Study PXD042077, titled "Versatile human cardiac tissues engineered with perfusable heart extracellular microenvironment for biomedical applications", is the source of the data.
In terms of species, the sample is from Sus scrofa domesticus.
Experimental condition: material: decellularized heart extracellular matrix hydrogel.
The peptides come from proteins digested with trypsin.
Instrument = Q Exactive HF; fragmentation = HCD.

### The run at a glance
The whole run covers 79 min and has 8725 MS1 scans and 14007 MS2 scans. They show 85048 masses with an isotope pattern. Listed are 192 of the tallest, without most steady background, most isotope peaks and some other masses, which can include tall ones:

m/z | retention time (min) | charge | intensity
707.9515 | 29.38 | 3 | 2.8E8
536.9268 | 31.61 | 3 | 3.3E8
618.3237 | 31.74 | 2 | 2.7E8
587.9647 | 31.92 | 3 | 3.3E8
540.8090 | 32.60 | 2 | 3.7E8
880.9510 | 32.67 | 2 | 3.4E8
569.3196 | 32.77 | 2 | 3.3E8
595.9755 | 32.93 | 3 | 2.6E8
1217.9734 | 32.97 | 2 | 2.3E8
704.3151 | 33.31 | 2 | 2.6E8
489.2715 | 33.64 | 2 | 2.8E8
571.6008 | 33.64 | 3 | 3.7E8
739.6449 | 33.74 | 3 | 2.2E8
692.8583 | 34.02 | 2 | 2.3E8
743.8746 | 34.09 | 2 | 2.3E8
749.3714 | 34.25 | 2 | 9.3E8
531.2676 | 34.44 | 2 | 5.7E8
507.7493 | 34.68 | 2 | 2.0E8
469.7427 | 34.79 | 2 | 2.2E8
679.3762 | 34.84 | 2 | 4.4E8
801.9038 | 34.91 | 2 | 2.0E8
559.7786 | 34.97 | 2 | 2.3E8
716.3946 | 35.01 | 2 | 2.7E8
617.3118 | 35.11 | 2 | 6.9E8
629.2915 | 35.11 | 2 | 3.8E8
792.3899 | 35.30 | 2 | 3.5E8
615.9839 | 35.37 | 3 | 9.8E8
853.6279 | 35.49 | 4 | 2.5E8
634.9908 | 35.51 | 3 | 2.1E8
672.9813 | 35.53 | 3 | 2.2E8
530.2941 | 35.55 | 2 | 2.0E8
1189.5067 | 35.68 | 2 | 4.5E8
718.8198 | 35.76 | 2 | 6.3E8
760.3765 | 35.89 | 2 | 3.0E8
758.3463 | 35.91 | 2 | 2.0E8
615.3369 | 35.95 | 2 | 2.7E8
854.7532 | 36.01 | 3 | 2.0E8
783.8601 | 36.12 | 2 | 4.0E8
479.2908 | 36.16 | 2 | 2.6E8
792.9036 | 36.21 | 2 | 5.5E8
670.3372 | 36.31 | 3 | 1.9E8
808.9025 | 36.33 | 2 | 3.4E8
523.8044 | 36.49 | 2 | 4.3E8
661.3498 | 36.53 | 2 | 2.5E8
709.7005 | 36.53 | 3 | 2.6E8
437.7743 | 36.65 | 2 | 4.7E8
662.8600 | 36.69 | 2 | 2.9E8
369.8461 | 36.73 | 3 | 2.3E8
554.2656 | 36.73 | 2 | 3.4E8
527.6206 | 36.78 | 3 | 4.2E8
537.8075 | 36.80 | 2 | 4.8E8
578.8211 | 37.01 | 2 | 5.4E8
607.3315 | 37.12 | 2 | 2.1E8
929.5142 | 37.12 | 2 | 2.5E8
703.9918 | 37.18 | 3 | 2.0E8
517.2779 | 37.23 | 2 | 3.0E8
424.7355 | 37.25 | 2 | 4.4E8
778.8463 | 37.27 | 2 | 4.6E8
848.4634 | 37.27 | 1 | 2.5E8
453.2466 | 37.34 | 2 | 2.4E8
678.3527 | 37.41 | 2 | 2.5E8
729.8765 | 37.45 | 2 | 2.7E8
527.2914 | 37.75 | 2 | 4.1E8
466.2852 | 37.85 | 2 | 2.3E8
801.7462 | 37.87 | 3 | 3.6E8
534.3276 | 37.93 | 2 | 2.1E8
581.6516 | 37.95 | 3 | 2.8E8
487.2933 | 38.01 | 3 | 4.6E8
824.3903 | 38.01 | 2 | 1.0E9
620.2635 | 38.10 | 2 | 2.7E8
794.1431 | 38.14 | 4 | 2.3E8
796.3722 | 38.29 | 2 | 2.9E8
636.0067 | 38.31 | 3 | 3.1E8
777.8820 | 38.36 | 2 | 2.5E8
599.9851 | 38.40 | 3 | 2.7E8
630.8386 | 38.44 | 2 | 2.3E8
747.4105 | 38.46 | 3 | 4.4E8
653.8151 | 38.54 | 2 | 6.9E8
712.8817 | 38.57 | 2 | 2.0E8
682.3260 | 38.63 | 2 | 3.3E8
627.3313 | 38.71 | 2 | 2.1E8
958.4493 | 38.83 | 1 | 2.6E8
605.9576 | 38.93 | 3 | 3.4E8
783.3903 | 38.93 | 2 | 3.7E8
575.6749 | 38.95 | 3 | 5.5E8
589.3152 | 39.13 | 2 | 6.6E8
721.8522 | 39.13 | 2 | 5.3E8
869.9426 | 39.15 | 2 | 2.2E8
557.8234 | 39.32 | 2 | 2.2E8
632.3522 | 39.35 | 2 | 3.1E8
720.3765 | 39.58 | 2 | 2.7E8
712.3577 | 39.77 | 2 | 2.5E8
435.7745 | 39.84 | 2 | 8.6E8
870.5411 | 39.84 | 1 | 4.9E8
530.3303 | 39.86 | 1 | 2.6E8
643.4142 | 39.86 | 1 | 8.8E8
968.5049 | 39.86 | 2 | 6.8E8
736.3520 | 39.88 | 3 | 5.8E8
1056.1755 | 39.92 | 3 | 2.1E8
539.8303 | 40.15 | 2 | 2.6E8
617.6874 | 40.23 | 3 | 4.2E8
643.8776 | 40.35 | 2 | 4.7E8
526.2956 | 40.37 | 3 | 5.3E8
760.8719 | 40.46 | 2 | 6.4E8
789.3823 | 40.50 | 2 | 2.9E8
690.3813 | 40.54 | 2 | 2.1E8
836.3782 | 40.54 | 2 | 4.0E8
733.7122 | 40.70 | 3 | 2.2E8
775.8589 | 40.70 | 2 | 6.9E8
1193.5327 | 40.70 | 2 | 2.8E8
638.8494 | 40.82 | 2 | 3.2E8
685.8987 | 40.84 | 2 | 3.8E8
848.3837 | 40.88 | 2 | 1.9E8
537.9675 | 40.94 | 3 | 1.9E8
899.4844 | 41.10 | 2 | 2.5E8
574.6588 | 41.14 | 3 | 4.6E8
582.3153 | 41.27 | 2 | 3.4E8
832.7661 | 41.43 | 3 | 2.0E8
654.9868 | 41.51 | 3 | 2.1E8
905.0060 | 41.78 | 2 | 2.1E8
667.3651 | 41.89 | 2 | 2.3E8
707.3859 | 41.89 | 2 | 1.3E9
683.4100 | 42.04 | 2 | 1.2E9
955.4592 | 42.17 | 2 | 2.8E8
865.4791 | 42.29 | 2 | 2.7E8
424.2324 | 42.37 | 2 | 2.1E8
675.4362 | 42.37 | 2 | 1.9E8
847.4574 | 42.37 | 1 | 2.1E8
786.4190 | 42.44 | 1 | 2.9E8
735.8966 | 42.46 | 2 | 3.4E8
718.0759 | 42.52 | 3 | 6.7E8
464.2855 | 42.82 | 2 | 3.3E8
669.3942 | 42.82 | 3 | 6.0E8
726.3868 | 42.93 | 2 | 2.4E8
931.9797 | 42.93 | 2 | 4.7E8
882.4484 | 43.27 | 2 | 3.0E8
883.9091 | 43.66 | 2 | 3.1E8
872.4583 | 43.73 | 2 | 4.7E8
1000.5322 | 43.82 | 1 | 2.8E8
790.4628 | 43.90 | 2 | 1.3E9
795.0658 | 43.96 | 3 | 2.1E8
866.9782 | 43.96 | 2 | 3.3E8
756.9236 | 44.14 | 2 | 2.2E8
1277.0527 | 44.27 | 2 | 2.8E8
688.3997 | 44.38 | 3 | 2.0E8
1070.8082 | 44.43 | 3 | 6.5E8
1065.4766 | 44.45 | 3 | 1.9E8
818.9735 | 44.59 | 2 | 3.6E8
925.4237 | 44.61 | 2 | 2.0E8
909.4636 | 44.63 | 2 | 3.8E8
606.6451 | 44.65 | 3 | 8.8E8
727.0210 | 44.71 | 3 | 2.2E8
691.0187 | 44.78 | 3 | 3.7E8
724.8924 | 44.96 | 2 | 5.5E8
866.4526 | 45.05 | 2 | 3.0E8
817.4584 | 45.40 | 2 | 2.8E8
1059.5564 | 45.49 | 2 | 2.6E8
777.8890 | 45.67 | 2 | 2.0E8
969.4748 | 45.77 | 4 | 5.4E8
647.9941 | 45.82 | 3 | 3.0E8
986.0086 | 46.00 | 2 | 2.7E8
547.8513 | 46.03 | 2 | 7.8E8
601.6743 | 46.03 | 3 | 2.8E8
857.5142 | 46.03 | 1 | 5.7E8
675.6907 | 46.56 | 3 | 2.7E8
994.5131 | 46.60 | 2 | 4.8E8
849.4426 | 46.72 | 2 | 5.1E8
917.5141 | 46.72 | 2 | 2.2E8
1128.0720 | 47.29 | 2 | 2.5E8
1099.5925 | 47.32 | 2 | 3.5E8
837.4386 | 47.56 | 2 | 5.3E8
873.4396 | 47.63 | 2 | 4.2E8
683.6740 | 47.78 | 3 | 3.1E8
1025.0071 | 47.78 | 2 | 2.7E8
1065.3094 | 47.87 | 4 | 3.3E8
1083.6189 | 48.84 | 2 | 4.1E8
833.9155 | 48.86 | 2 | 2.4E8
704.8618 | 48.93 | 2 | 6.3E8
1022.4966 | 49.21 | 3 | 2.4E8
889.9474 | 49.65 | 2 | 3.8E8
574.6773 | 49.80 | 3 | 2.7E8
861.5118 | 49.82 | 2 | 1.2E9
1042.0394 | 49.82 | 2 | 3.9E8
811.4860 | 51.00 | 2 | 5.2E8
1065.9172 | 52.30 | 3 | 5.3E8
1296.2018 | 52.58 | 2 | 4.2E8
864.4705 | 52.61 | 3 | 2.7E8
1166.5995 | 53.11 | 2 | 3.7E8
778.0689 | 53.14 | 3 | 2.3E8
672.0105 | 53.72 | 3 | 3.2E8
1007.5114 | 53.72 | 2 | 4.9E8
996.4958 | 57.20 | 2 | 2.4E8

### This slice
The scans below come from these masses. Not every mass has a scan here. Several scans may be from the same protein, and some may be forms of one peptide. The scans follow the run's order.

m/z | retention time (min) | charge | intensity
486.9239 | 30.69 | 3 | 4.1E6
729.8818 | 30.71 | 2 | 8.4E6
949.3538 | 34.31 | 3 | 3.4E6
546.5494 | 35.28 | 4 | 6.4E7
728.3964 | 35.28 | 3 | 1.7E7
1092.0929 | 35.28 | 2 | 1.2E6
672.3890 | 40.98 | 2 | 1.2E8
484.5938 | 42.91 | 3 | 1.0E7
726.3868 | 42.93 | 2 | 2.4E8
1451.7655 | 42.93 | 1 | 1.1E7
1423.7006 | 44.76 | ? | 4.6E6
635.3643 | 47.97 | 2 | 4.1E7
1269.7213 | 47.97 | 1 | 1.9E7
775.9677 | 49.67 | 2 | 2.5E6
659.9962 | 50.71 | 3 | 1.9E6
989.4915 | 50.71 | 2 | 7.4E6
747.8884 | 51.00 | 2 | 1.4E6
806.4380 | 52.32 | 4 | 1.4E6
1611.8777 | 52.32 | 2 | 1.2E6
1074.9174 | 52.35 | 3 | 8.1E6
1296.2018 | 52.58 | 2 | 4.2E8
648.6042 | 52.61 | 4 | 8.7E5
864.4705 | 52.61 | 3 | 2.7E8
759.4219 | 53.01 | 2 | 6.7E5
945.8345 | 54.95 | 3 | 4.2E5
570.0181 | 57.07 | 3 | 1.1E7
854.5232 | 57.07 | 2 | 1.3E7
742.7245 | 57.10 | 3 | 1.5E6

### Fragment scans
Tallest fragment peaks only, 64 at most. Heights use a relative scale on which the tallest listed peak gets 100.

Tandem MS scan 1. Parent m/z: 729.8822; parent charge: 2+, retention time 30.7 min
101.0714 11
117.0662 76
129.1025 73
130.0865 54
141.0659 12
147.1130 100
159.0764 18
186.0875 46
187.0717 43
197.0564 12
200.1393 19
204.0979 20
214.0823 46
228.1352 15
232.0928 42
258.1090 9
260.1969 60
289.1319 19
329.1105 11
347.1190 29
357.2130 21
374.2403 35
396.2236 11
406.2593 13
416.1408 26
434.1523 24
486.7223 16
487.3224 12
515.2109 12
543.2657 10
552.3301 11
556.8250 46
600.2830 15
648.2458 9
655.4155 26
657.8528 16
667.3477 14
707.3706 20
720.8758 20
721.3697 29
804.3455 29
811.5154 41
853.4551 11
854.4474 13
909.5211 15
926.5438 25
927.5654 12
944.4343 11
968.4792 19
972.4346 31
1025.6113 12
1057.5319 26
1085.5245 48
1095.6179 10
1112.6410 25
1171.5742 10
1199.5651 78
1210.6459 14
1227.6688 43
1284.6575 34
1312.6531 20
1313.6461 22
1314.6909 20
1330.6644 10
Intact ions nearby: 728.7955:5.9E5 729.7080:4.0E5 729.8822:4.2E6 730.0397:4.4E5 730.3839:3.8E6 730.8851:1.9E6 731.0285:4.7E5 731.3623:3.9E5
Assignments: 147.1130 y1+ +K, 260.1969 y2+ +L, 374.2403 y3+ +N, 487.3224 y4+ +L, 655.4155 y6+ +PA, 811.5154 y7+ +R, 406.2593 y7++, 926.5438 y8+ +D, 1025.6113 y9+ +V, 1112.6410 y10+ +S, 556.8250 y10++, 1227.6688 y11+ +D, 1314.6909 y12+ +S, 657.8528 y12++, 232.0928 b2+ +(+57.02)-SS, 347.1190 b3+ +D, 434.1523 b4+ +S, 648.2458 b6+ +VD, 804.3455 b7+ +R, 972.4346 b9+ +PA, 486.7223 b9++, 1085.5245 b10+ +L, 543.2657 b10++, 1199.5651 b11+ +N, 600.2830 b11++, 1312.6531 b12+ +L, 129.1025 y1-H2O+, 130.0865 y1-NH3+, 357.2130 y3-NH3+, 909.5211 y8-NH3+, 1095.6179 y10-NH3+, 1210.6459 y11-NH3+, 214.0823 b2-H2O+, 329.1105 b3-H2O+, 416.1408 b4-H2O+, 515.2109 b5-H2O+, 117.0662 a1+, 204.0979 a2+, 1057.5319 a10+, 1171.5742 a11+, 1284.6575 a12+, 720.8758 precursor-H2O++, 721.3697 precursor-NH3++, 200.1393 internal LN-CO, 228.1352 internal LN, 396.2236 internal PALN, 1313.6461 b12+ M+1
Peptide: (+57.02)-SSDSVDRPALNLK [0.85]

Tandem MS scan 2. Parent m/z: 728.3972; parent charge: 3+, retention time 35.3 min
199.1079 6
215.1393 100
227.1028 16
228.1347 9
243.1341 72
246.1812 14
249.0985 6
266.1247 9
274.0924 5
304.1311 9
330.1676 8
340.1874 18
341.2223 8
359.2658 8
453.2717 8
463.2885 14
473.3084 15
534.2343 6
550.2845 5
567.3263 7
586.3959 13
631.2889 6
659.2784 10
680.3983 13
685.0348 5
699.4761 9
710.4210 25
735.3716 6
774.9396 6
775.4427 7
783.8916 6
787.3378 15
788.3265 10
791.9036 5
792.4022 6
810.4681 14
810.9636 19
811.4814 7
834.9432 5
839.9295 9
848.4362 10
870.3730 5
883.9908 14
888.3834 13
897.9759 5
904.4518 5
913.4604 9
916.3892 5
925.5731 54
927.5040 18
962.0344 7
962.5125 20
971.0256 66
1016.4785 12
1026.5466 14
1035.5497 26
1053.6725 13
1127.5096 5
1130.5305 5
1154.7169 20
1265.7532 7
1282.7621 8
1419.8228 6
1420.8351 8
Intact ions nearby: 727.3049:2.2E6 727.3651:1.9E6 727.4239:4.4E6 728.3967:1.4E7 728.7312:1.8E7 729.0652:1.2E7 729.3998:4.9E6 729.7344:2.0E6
Assignments: 246.1812 y2+ +VK, 359.2658 y3+ +L, 473.3084 y4+ +N, 586.3959 y5+ +L, 699.4761 y6+ +I, 925.5731 y8+ +PE, 463.2885 y8++, 1053.6725 y9+ +K, 1154.7169 y10+ +T, 1282.7621 y11+ +Q, 1419.8228 y12+ +H, 710.4210 y12++, 774.9396 y13++ +E, 810.4681 y14++ +A, 883.9908 y15++ +F, 927.5040 y16++ +S, 971.0256 y17++ +S, 1035.5497 y18++ +E, 243.1341 b2+ +IE, 330.1676 b3+ +S, 811.4814 y7-NH3+, 1265.7532 y11-NH3+, 962.0344 y17-H2O++, 962.5125 y17-NH3++, 1026.5466 y18-H2O++, 904.4518 b16-NH3++, 215.1393 a2+, 199.1079 internal PE-CO, 227.1028 internal PE, 228.1347 internal LN, 266.1247 internal HQ, 340.1874 internal PEI, 453.2717 internal PEIL, 680.3983 internal PEILNL, 775.4427 y13++ M+1, 810.9636 y14++ M+1, 1420.8351 y12+ M+1
Peptide: IESSFAEHQTKPEILNLVK [0.99]

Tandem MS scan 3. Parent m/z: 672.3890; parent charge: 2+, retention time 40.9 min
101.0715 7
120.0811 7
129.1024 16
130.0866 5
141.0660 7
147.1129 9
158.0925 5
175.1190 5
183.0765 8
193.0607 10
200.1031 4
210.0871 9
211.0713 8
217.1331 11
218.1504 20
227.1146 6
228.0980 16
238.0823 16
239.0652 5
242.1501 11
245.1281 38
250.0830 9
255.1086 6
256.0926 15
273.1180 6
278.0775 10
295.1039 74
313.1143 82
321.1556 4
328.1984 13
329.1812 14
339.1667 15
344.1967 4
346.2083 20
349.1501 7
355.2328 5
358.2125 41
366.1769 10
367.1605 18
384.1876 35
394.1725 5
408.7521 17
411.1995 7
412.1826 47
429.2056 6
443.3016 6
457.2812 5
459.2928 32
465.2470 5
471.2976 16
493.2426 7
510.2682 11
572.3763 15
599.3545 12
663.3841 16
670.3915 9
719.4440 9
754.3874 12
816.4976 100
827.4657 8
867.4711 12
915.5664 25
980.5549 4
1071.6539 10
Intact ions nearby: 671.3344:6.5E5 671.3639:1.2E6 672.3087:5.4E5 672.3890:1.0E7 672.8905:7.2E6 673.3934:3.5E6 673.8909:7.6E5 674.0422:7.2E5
Assignments: none made
Peptide: no reliable match

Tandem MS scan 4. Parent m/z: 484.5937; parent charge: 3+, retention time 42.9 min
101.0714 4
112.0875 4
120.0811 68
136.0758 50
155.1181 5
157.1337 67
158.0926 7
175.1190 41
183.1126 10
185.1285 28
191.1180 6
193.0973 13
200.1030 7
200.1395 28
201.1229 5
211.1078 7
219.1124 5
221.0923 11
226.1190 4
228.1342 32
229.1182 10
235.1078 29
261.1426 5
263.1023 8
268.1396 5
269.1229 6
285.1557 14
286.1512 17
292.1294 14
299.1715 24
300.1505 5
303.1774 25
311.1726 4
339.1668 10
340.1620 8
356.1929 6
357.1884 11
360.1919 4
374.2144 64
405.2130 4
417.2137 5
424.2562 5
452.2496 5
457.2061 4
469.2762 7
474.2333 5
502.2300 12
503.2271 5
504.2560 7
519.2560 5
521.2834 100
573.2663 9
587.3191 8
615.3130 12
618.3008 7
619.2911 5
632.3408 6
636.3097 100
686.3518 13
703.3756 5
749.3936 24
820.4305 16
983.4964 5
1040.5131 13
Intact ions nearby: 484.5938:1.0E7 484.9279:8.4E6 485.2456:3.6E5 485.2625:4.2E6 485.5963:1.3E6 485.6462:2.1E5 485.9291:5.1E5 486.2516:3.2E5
Assignments: 175.1190 y1+ +R, 303.1774 y2+ +Q, 374.2144 y3+ +A, 521.2834 y4+ +F, 261.1426 y4++, 636.3097 y5+ +D, 749.3936 y6+ +L, 820.4305 y7+ +A, 983.4964 y8+ +Y, 1040.5131 y9+ +G, 185.1285 b2+ +AL, 299.1715 b3+ +N, 469.2762 b5+ +LG, 632.3408 b6+ +Y, 703.3756 b7+ +A, 158.0926 y1-NH3+, 286.1512 y2-NH3+, 357.1884 y3-NH3+, 504.2560 y4-NH3+, 618.3008 y5-H2O+, 452.2496 b5-NH3+, 615.3130 b6-NH3+, 686.3518 b7-NH3+, 157.1337 a2+, 191.1180 internal FA-CO, 193.0973 internal GY-CO, 200.1030 internal AQ, 200.1395 internal LN-CO, 201.1229 internal LD-CO, 219.1124 internal FA, 221.0923 internal GY, 228.1342 internal LN, 229.1182 internal LD, 235.1078 internal YA, 263.1023 internal DF, 285.1557 internal NLG, 292.1294 internal GYA, 405.2130 internal LGYA, 101.0714 imm. Q, 112.0875 imm. R-NH3, 120.0811 imm. F, 136.0758 imm. Y
Peptide: ALNLGYALDFAQR [0.99]

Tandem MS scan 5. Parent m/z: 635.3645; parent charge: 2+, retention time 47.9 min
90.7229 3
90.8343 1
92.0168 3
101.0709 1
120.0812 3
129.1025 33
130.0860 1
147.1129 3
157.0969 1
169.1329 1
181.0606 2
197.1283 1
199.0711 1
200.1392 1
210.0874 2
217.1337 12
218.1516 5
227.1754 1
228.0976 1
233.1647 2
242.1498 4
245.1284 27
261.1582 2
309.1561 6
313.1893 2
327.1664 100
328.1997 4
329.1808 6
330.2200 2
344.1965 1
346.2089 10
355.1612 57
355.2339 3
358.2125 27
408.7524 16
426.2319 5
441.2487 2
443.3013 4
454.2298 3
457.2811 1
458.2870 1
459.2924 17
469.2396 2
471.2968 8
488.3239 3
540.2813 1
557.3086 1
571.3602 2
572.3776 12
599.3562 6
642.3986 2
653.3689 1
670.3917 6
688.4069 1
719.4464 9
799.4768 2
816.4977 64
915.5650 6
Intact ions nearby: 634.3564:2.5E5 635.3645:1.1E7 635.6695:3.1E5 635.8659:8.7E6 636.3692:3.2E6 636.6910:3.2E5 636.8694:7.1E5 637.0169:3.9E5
Assignments: 147.1129 y1+ +K, 218.1516 y2+ +A, 346.2089 y3+ +Q, 459.2924 y4+ +L, 572.3776 y5+ +I, 719.4464 y6+ +F, 816.4977 y7+ +P, 408.7524 y7++, 915.5650 y8+ +V, 458.2870 y8++, 199.0711 b2+ +(-17.03)-QS, 355.1612 b4+ +GV, 454.2298 b5+ +V, 129.1025 y1-H2O+, 130.0860 y1-NH3+, 200.1392 y2-H2O+, 328.1997 y3-H2O+, 329.1808 y3-NH3+, 799.4768 y7-NH3+, 181.0606 b2-H2O+, 228.0976 a3+, 327.1664 a4+, 426.2319 a5+, 157.0969 internal GV, 169.1329 internal VP-CO, 197.1283 internal VP, 217.1337 internal PF-CO, 227.1754 internal IL, 233.1647 internal FI-CO, 242.1498 internal LQ, 245.1284 internal PF, 261.1582 internal FI, 313.1893 internal LQA, 344.1965 internal VPF, 355.2339 internal ILQ, 358.2125 internal PFI, 457.2811 internal VPFI, 471.2968 internal PFIL, 599.3562 internal PFILQ, 670.3917 internal PFILQA, 101.0709 imm. Q, 120.0812 imm. F
Peptide: (-17.03)-QSGVVPFILQAK [0.99]

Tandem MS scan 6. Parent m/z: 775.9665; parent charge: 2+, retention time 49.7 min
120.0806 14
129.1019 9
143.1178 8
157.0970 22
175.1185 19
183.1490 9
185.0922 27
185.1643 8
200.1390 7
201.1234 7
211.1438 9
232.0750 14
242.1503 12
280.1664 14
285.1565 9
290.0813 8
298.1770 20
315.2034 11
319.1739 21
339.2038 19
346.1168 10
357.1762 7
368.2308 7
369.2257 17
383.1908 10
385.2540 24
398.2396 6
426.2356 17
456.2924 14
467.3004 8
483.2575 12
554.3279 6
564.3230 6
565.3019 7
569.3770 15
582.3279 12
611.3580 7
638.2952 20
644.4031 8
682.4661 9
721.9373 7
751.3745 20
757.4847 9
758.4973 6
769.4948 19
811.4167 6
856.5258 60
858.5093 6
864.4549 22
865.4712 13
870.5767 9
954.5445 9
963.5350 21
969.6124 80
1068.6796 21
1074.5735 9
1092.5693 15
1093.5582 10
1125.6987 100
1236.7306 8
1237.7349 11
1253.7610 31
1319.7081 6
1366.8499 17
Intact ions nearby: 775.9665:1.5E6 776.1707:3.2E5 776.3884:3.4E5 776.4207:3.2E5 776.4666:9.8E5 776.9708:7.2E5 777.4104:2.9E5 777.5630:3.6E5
Assignments: 175.1185 y1+ +R, 385.2540 y3+ +PL, 456.2924 y4+ +A, 569.3770 y5+ +L, 682.4661 y6+ +L, 769.4948 y7+ +S, 856.5258 y8+ +S, 969.6124 y9+ +L, 1068.6796 y10+ +V, 1125.6987 y11+ +G, 1253.7610 y12+ +Q, 1366.8499 y13+ +L, 185.0922 b2+ +SP, 298.1770 b3+ +L, 426.2356 b4+ +Q, 483.2575 b5+ +G, 582.3279 b6+ +V, 368.2308 y3-NH3+, 1236.7306 y12-NH3+, 280.1664 b3-H2O+, 565.3019 b6-NH3+, 157.0970 a2+, 398.2396 a4+, 554.3279 a6+, 183.1490 internal PL-CO, 201.1234 internal LS, 211.1438 internal PL, 242.1503 internal LQ, 285.1565 internal QGV, 339.2038 internal PLQ, 1237.7349 y12-NH3+ M+1
Peptide: SPLQGVLSSLLAPLR [0.99]

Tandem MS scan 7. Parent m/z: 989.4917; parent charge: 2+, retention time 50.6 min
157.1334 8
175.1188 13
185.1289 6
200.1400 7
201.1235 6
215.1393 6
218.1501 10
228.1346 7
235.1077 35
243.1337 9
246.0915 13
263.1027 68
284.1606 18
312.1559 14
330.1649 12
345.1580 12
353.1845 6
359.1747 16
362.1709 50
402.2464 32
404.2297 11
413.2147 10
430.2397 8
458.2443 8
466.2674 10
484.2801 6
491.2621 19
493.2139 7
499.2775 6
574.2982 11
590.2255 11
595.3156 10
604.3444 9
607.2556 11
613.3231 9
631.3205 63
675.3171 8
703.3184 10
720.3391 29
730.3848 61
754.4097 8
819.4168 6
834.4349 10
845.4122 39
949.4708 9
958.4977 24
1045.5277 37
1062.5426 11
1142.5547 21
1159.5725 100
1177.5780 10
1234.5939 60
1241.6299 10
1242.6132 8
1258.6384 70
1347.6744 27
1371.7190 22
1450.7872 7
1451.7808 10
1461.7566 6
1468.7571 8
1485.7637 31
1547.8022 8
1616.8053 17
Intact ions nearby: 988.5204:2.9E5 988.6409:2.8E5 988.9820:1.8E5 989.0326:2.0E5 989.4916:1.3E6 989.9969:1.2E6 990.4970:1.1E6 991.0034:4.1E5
Assignments: 175.1188 y1+ +R, 402.2464 y3+ +NI, 574.2982 y5+ +GD, 631.3205 y6+ +G, 730.3848 y7+ +V, 845.4122 y8+ +D, 958.4977 y9+ +L, 1045.5277 y10+ +S, 1159.5725 y11+ +N, 1258.6384 y12+ +V, 1371.7190 y13+ +L, 1485.7637 y14+ +N, 1616.8053 y15+ +M, 263.1027 b2+ +DF, 362.1709 b3+ +V, 493.2139 b4+ +M, 607.2556 b5+ +N, 720.3391 b6+ +L, 1347.6744 b12+, 1142.5547 y11-NH3+, 590.2255 b5-NH3+, 703.3184 b6-NH3+, 235.1077 a2+, 200.1400 internal NL-CO, 201.1235 internal SL, 228.1346 internal NL, 246.0915 internal MN, 345.1580 internal VMN, 359.1747 internal MNL, 458.2443 internal VMNL
Peptide: DFVMNLVNSLDVGGDNIR [0.99]

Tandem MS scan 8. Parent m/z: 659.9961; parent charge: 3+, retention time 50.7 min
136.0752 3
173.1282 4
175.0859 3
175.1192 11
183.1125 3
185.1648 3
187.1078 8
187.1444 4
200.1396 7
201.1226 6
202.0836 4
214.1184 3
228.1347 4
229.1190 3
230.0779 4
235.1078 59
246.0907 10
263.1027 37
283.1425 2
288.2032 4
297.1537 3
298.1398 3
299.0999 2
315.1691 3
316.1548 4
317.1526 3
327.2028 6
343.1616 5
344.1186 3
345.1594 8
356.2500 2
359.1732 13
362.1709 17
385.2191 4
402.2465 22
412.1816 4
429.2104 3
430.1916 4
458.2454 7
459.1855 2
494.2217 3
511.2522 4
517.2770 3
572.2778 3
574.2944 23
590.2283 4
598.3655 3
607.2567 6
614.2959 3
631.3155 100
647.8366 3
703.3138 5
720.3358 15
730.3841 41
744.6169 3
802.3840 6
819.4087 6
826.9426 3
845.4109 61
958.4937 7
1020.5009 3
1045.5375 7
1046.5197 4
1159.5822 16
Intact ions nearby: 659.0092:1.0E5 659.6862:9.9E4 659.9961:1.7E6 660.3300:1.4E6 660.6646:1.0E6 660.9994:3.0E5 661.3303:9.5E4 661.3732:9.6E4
The same neutral mass as scan 7, in a different charge state and at about the same time. The peaks in common include that scan's y1+, y3+, y5+, y6+, y7+, y8+, y9+ and y10+.
Assignments: 175.1192 y1+ +R, 288.2032 y2+ +I, 402.2465 y3+ +N, 517.2770 y4+ +D, 574.2944 y5+ +G, 631.3155 y6+ +G, 730.3841 y7+ +V, 845.4109 y8+ +D, 958.4937 y9+ +L, 1045.5375 y10+ +S, 263.1027 b2+ +DF, 362.1709 b3+ +V, 607.2567 b5+ +MN, 720.3358 b6+ +L, 819.4087 b7+ +V, 385.2191 y3-NH3+, 614.2959 y6-NH3+, 590.2283 b5-NH3+, 703.3138 b6-NH3+, 802.3840 b7-NH3+, 235.1078 a2+, 173.1282 internal SL-CO, 183.1125 internal SL-H2O, 200.1396 internal NL-CO, 201.1226 internal SL, 202.0836 internal NS, 214.1184 internal VN, 228.1347 internal NL, 229.1190 internal LD, 230.0779 internal DN, 246.0907 internal MN, 297.1537 internal NSL-H2O, 315.1691 internal NSL, 327.2028 internal NLV, 343.1616 internal DNI, 344.1186 internal GGDN, 345.1594 internal VMN, 359.1732 internal MNL, 430.1916 internal NSLD, 458.2454 internal VMNL
Peptide: DFVMNLVNSLDVGGDNIR [0.99]

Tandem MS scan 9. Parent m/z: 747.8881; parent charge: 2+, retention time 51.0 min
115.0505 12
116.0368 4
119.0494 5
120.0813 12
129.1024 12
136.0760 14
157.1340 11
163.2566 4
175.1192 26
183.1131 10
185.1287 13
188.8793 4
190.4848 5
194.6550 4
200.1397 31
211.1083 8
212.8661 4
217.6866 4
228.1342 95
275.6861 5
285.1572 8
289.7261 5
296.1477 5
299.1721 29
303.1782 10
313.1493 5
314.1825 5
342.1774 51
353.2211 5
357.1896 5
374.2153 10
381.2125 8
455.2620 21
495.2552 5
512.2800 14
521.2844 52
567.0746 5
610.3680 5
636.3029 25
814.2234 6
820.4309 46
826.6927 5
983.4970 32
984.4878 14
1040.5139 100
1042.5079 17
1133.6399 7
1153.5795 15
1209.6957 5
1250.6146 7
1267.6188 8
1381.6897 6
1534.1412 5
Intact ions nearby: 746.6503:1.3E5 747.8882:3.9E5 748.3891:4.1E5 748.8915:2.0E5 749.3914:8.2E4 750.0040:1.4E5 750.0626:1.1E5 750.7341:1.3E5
Against scan 4, this peptide measures about 43.00 Da heavier. The peaks in common include scan 4's y1+, y2+, y3+, y4+, y5+, y7+, y8+ and y9+. Shifted by that mass: that scan's b2+ to 228.1342, b3+ to 342.1774, b5+ to 512.2800.
Assignments: 175.1192 y1+ +R, 303.1782 y2+ +Q, 374.2153 y3+ +A, 521.2844 y4+ +F, 636.3029 y5+ +D, 820.4309 y7+ +AL, 983.4970 y8+ +Y, 1040.5139 y9+ +G, 115.0505 b1+ +(+43.01)-A, 228.1342 b2+ +L, 342.1774 b3+ +N, 455.2620 b4+ +L, 512.2800 b5+ +G, 357.1896 y3-NH3+, 1250.6146 y11-NH3+, 495.2552 b5-NH3+, 200.1397 a2+, 314.1825 a3+, 157.1340 internal AL-CO, 185.1287 internal AL, 285.1572 internal NLG, 120.0813 imm. F, 136.0760 imm. Y
Peptide: (+43.01)-ALNLGYALDFAQR [0.90]

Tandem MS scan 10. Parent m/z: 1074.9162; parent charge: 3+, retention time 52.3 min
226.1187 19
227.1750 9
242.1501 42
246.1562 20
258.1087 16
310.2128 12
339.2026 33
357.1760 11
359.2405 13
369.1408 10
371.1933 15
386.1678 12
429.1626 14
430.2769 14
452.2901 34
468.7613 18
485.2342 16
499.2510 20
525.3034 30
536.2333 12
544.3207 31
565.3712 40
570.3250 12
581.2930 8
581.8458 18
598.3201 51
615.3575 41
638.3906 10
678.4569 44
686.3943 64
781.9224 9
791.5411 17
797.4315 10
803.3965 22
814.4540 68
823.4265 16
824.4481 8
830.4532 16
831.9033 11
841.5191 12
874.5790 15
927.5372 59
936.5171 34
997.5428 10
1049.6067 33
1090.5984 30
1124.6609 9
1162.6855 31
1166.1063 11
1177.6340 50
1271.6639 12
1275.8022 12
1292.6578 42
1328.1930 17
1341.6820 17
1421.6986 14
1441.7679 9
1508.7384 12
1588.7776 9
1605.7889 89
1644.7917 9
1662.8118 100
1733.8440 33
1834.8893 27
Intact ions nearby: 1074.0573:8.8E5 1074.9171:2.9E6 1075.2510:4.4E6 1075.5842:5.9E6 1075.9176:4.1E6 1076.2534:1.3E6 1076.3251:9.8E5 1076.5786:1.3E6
Assignments: 246.1562 y2+ +AR, 359.2405 y3+ +L, 430.2769 y4+ +A, 544.3207 y5+ +N, 615.3575 y6+ +A, 686.3943 y7+ +A, 814.4540 y8+ +Q, 927.5372 y9+ +L, 1090.5984 y10+ +Y, 1177.6340 y11+ +S, 1292.6578 y12+ +D, 1421.6986 y13+ +E, 1508.7384 y14+ +S, 1605.7889 y15+ +P, 803.3965 y15++, 1662.8118 y16+ +G, 831.9033 y16++, 1733.8440 y17+ +A, 1834.8893 y18+ +T, 242.1501 b2+ +IQ, 371.1933 b3+ +E, 499.2510 b4+ +Q, 598.3201 b5+ +V, 823.4265 b7+ +PQ, 936.5171 b8+ +L, 1049.6067 b9+ +L, 1162.6855 b10+ +L, 797.4315 y8-NH3+, 1644.7917 y16-H2O+, 581.2930 b5-NH3+, 570.3250 a5+, 226.1187 internal PQ, 227.1750 internal LL, 258.1087 internal QE, 339.2026 internal PQL, 357.1760 internal EQV, 386.1678 internal QEQ, 429.1626 internal PSED, 452.2901 internal PQLL, 485.2342 internal QEQV, 565.3712 internal PQLLL, 678.4569 internal PQLLLL
Peptide: IQEQVPQLLLLLTAGPSEDSYLQAANALAR [0.99]

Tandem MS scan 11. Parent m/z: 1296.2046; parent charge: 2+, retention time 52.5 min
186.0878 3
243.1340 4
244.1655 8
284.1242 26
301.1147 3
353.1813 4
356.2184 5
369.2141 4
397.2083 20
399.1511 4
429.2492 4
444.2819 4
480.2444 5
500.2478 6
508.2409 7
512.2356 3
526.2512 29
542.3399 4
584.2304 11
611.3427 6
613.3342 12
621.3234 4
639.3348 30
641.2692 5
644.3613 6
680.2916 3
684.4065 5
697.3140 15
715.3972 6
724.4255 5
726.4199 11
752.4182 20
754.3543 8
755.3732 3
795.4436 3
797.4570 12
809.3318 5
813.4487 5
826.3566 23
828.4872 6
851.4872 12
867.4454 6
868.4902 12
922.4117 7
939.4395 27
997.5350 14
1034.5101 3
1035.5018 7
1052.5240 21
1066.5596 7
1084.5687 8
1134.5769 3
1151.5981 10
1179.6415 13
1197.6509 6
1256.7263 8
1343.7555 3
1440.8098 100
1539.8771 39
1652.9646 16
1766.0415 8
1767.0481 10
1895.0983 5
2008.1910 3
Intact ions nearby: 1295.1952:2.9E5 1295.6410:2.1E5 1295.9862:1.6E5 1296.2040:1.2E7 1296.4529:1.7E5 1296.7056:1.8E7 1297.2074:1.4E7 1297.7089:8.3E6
Assignments: 244.1655 y2+ +PK, 444.2819 y4+ +SL, 644.3613 y6+ +AE, 715.3972 y7+ +A, 828.4872 y8+ +L, 1256.7263 y12+, 1343.7555 y13+ +S, 1440.8098 y14+ +P, 1539.8771 y15+ +V, 1652.9646 y16+ +I, 1766.0415 y17+ +L, 1895.0983 y18+ +E, 2008.1910 y19+ +L, 186.0878 b2+ +NA, 301.1147 b3+ +D, 584.2304 b6+ +PGE, 697.3140 b7+ +L, 826.3566 b8+ +E, 939.4395 b9+ +L, 1052.5240 b10+ +I, 1151.5981 b11+ +V, 680.2916 b7-NH3+, 809.3318 b8-NH3+, 922.4117 b9-NH3+, 1034.5101 b10-H2O+, 1035.5018 b10-NH3+, 1134.5769 b11-NH3+, 243.1340 internal EL, 284.1242 internal ADP, 353.1813 internal PSPA, 356.2184 internal LEL, 397.2083 internal PGEL, 399.1511 internal DPGE, 429.2492 internal PAFI, 500.2478 internal PSPAF, 526.2512 internal PGELE, 613.3342 internal PSPAFI, 639.3348 internal PGELEL, 1767.0481 y17+ M+1
Peptide: NADPGELELIVPSPAFILAAESLPK [0.99]

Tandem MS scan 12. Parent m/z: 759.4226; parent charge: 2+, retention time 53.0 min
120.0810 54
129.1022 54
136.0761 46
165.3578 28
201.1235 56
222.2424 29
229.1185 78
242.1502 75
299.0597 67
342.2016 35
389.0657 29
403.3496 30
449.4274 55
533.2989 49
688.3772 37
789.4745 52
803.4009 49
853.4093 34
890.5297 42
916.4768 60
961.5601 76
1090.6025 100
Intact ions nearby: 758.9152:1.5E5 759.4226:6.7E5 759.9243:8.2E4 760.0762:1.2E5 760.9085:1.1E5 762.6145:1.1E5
Assignments: 688.3772 y7+, 803.4009 y8+ +D, 916.4768 y9+ +L, 229.1185 b2+ +DI, 342.2016 b3+ +I, 201.1235 a2+, 120.0810 imm. F
Peptide: DIIFLLDGSVNVGR [0.90]

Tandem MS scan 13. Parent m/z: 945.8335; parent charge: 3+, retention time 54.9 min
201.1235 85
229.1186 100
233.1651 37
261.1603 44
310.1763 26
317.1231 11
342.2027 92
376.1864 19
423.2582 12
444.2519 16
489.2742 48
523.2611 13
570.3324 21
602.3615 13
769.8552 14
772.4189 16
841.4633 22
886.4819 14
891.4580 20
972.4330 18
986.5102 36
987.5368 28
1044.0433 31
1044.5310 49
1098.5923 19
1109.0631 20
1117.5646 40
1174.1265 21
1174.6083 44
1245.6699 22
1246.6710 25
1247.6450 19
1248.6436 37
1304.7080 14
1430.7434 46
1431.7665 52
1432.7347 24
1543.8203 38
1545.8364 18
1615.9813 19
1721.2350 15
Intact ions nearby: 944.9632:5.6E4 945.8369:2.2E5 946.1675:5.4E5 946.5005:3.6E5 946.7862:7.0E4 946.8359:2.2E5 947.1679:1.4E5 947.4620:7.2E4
Assignments: 310.1763 y2+ +YK, 423.2582 y3+ +L, 570.3324 y4+ +F, 841.4633 y6+ +RD, 1098.5923 y9+ +SAV, 1245.6699 y10+ +F, 1430.7434 y12+ +GQ, 1543.8203 y13+ +L, 772.4189 y13++, 986.5102 y18++, 1044.0433 y19++ +D, 1117.5646 y20++ +F, 1174.1265 y21++ +L, 1247.6450 y22++ +F, 229.1186 b2+ +DI, 342.2027 b3+ +L, 489.2742 b4+ +F, 602.3615 b5+ +L, 1109.0631 y20-NH3++, 201.1235 a2+, 233.1651 internal LF-CO, 261.1603 internal LF, 376.1864 internal LFD, 1246.6710 y10+ M+1
Peptide: DILFLFDGSGNLLGQFSAVRDFLYK [0.99]

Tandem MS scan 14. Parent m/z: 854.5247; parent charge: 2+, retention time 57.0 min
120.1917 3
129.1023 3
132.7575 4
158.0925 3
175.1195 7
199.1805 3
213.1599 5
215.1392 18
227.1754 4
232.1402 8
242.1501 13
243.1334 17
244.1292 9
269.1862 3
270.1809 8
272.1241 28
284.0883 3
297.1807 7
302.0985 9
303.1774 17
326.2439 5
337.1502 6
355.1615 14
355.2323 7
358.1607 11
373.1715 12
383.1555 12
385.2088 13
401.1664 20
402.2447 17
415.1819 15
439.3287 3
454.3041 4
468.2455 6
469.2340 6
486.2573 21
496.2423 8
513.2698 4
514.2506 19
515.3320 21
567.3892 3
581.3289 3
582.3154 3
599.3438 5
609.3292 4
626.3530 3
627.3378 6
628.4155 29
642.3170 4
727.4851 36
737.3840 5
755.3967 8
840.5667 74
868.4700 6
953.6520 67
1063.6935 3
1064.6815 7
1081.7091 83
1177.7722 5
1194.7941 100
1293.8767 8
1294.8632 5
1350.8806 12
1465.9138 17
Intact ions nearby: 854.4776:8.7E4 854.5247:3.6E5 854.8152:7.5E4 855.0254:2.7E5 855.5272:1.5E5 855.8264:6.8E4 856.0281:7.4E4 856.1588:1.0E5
Assignments: 175.1195 y1+ +R, 232.1402 y2+ +G, 303.1774 y3+ +A, 402.2447 y4+ +V, 515.3320 y5+ +L, 628.4155 y6+ +L, 727.4851 y7+ +V, 840.5667 y8+ +L, 953.6520 y9+ +I, 1081.7091 y10+ +Q, 1194.7941 y11+ +L, 1293.8767 y12+ +V, 1350.8806 y13+ +G, 1465.9138 y14+ +D, 243.1334 b2+ +IE, 358.1607 b3+ +D, 415.1819 b4+ +G, 514.2506 b5+ +V, 627.3378 b6+ +L, 755.3967 b7+ +Q, 868.4700 b8+ +I, 158.0925 y1-NH3+, 1064.6815 y10-NH3+, 1177.7722 y11-NH3+, 496.2423 b5-H2O+, 609.3292 b6-H2O+, 737.3840 b7-H2O+, 215.1392 a2+, 486.2573 a5+, 599.3438 a6+, 199.1805 internal IL-CO, 213.1599 internal VL, 227.1754 internal IL, 242.1501 internal LQ, 270.1809 internal GVL, 272.1241 internal DGV, 284.0883 internal EDG-H2O, 302.0985 internal EDG, 326.2439 internal ILV, 355.2323 internal LQI, 385.2088 internal DGVL, 401.1664 internal EDGV, 439.3287 internal ILVL, 454.3041 internal VLQI
Peptide: IEDGVLQILVLLVAGR [0.99]

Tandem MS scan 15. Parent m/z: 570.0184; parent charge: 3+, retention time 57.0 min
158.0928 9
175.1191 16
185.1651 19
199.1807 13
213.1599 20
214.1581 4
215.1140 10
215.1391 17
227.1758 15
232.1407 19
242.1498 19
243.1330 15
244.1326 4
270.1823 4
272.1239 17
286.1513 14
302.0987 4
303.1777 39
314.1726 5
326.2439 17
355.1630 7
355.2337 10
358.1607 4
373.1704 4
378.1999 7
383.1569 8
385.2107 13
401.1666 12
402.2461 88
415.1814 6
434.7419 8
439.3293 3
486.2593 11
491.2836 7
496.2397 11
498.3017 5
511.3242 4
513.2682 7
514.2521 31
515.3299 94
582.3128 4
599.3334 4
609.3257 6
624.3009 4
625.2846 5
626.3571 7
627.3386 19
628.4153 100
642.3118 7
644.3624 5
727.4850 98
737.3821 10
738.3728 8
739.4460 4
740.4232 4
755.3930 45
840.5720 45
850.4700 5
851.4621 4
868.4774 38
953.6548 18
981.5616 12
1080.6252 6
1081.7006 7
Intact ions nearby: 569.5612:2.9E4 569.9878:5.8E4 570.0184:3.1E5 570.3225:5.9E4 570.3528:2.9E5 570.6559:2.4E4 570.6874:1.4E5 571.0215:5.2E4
Same neutral mass as scan 14, in a different charge state and at about the same time. Shared peaks include that scan's y3+, y4+, y5+, y6+, y7+, y8+, y9+ and y10+.
Assignments: 175.1191 y1+ +R, 232.1407 y2+ +G, 303.1777 y3+ +A, 402.2461 y4+ +V, 515.3299 y5+ +L, 628.4153 y6+ +L, 727.4850 y7+ +V, 840.5720 y8+ +L, 953.6548 y9+ +I, 1081.7006 y10+ +Q, 243.1330 b2+ +IE, 358.1607 b3+ +D, 415.1814 b4+ +G, 514.2521 b5+ +V, 627.3386 b6+ +L, 755.3930 b7+ +Q, 868.4774 b8+ +I, 981.5616 b9+ +L, 1080.6252 b10+ +V, 158.0928 y1-NH3+, 215.1140 y2-NH3+, 286.1513 y3-NH3+, 498.3017 y5-NH3+, 496.2397 b5-H2O+, 609.3257 b6-H2O+, 737.3821 b7-H2O+, 738.3728 b7-NH3+, 850.4700 b8-H2O+, 215.1391 a2+, 486.2593 a5+, 185.1651 internal VL-CO, 199.1807 internal IL-CO, 213.1599 internal VL, 227.1758 internal IL, 242.1498 internal LQ, 270.1823 internal GVL, 272.1239 internal DGV, 302.0987 internal EDG, 326.2439 internal ILV, 355.2337 internal LQI, 385.2107 internal DGVL, 401.1666 internal EDGV, 439.3293 internal ILVL
Peptide: IEDGVLQILVLLVAGR [0.99]

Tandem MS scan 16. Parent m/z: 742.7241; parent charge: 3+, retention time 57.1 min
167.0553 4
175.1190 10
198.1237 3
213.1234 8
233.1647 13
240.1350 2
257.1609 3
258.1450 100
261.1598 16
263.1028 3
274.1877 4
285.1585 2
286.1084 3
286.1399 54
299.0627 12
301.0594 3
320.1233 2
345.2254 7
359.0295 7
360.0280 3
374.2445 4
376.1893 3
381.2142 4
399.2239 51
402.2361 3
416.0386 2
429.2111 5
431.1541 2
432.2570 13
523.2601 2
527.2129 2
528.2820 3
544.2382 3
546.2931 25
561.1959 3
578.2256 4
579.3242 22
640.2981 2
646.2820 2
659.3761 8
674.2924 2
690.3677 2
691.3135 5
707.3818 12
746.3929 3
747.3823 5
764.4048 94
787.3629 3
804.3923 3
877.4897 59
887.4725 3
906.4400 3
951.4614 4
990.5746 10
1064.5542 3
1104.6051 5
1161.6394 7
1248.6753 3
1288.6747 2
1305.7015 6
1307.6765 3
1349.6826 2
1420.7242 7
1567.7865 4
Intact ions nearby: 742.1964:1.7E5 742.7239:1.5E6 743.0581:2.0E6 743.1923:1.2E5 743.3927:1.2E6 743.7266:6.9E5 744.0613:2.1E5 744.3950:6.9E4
Assignments: 175.1190 y1+ +R, 274.1877 y2+ +V, 345.2254 y3+ +A, 432.2570 y4+ +S, 579.3242 y5+ +F, 707.3818 y6+ +Q, 764.4048 y7+ +G, 877.4897 y8+ +L, 990.5746 y9+ +L, 1161.6394 y11+ +GN, 1248.6753 y12+ +S, 1305.7015 y13+ +G, 1420.7242 y14+ +D, 1567.7865 y15+ +F, 286.1399 b2+ +(+57.02)-DI, 399.2239 b3+ +L, 546.2931 b4+ +F, 659.3761 b5+ +L, 1349.6826 b12+, 257.1609 y2-NH3+, 746.3929 y7-H2O+, 747.3823 y7-NH3+, 1288.6747 y13-NH3+, 381.2142 b3-H2O+, 528.2820 b4-H2O+, 258.1450 a2+, 233.1647 internal LF-CO, 261.1598 internal LF, 263.1028 internal FD, 285.1585 internal GNL, 320.1233 internal FDG, 374.2445 internal ILF, 376.1893 internal LFD
Peptide: (+57.02)-DILFLFDGSGNLLGQFSAVR [0.70]

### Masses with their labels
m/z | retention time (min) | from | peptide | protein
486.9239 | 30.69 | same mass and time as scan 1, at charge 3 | (+57.02)-SSDSVDRPALNLK | COL6A3
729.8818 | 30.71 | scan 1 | (+57.02)-SSDSVDRPALNLK | COL6A3
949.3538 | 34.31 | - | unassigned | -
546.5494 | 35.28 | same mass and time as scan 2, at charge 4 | IESSFAEHQTKPEILNLVK | COL6A3
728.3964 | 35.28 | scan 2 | IESSFAEHQTKPEILNLVK | COL6A3
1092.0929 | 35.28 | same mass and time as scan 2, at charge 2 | IESSFAEHQTKPEILNLVK | COL6A3
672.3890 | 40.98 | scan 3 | unassigned | -
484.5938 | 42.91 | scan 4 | ALNLGYALDFAQR | COL6A3
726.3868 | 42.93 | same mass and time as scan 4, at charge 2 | ALNLGYALDFAQR | COL6A3
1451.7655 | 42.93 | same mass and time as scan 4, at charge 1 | ALNLGYALDFAQR | COL6A3
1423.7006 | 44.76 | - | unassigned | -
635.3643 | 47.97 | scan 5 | (-17.03)-QSGVVPFILQAK | COL6A3
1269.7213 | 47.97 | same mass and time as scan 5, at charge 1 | (-17.03)-QSGVVPFILQAK | COL6A3
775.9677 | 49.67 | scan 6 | SPLQGVLSSLLAPLR | COL6A3
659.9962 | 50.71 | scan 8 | DFVMNLVNSLDVGGDNIR | COL6A3
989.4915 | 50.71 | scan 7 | DFVMNLVNSLDVGGDNIR | COL6A3
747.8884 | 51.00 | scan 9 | (+43.01)-ALNLGYALDFAQR | COL6A3
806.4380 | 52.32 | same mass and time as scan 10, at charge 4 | IQEQVPQLLLLLTAGPSEDSYLQAANALAR | COL6A3
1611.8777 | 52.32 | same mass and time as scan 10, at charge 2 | IQEQVPQLLLLLTAGPSEDSYLQAANALAR | COL6A3
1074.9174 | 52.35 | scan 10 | IQEQVPQLLLLLTAGPSEDSYLQAANALAR | COL6A3
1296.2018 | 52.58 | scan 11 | NADPGELELIVPSPAFILAAESLPK | COL6A3
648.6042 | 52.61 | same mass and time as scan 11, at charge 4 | NADPGELELIVPSPAFILAAESLPK | COL6A3
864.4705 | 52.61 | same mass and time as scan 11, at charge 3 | NADPGELELIVPSPAFILAAESLPK | COL6A3
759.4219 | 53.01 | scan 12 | DIIFLLDGSVNVGR | COL6A3
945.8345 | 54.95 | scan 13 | DILFLFDGSGNLLGQFSAVRDFLYK | COL6A3
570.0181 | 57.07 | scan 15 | IEDGVLQILVLLVAGR | COL6A3
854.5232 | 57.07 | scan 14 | IEDGVLQILVLLVAGR | COL6A3
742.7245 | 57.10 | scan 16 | (+57.02)-DILFLFDGSGNLLGQFSAVR (uncertain) | COL6A3, if the peptide is right

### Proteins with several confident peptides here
- Scans 1, 2, 4, 5, 6, 7, 8, 9, 10, 11, 12, 13, 14 and 15: 11 peptides of Collagen alpha-3(VI) chain (COL6A3, A0A8D0XST9). These scans cover residues 610-624, 638-651, 659-676, 738-767, 836-860, 885-903, 912-924 and 935-1000 of its 3191 residues. Scan 16 may belong here too.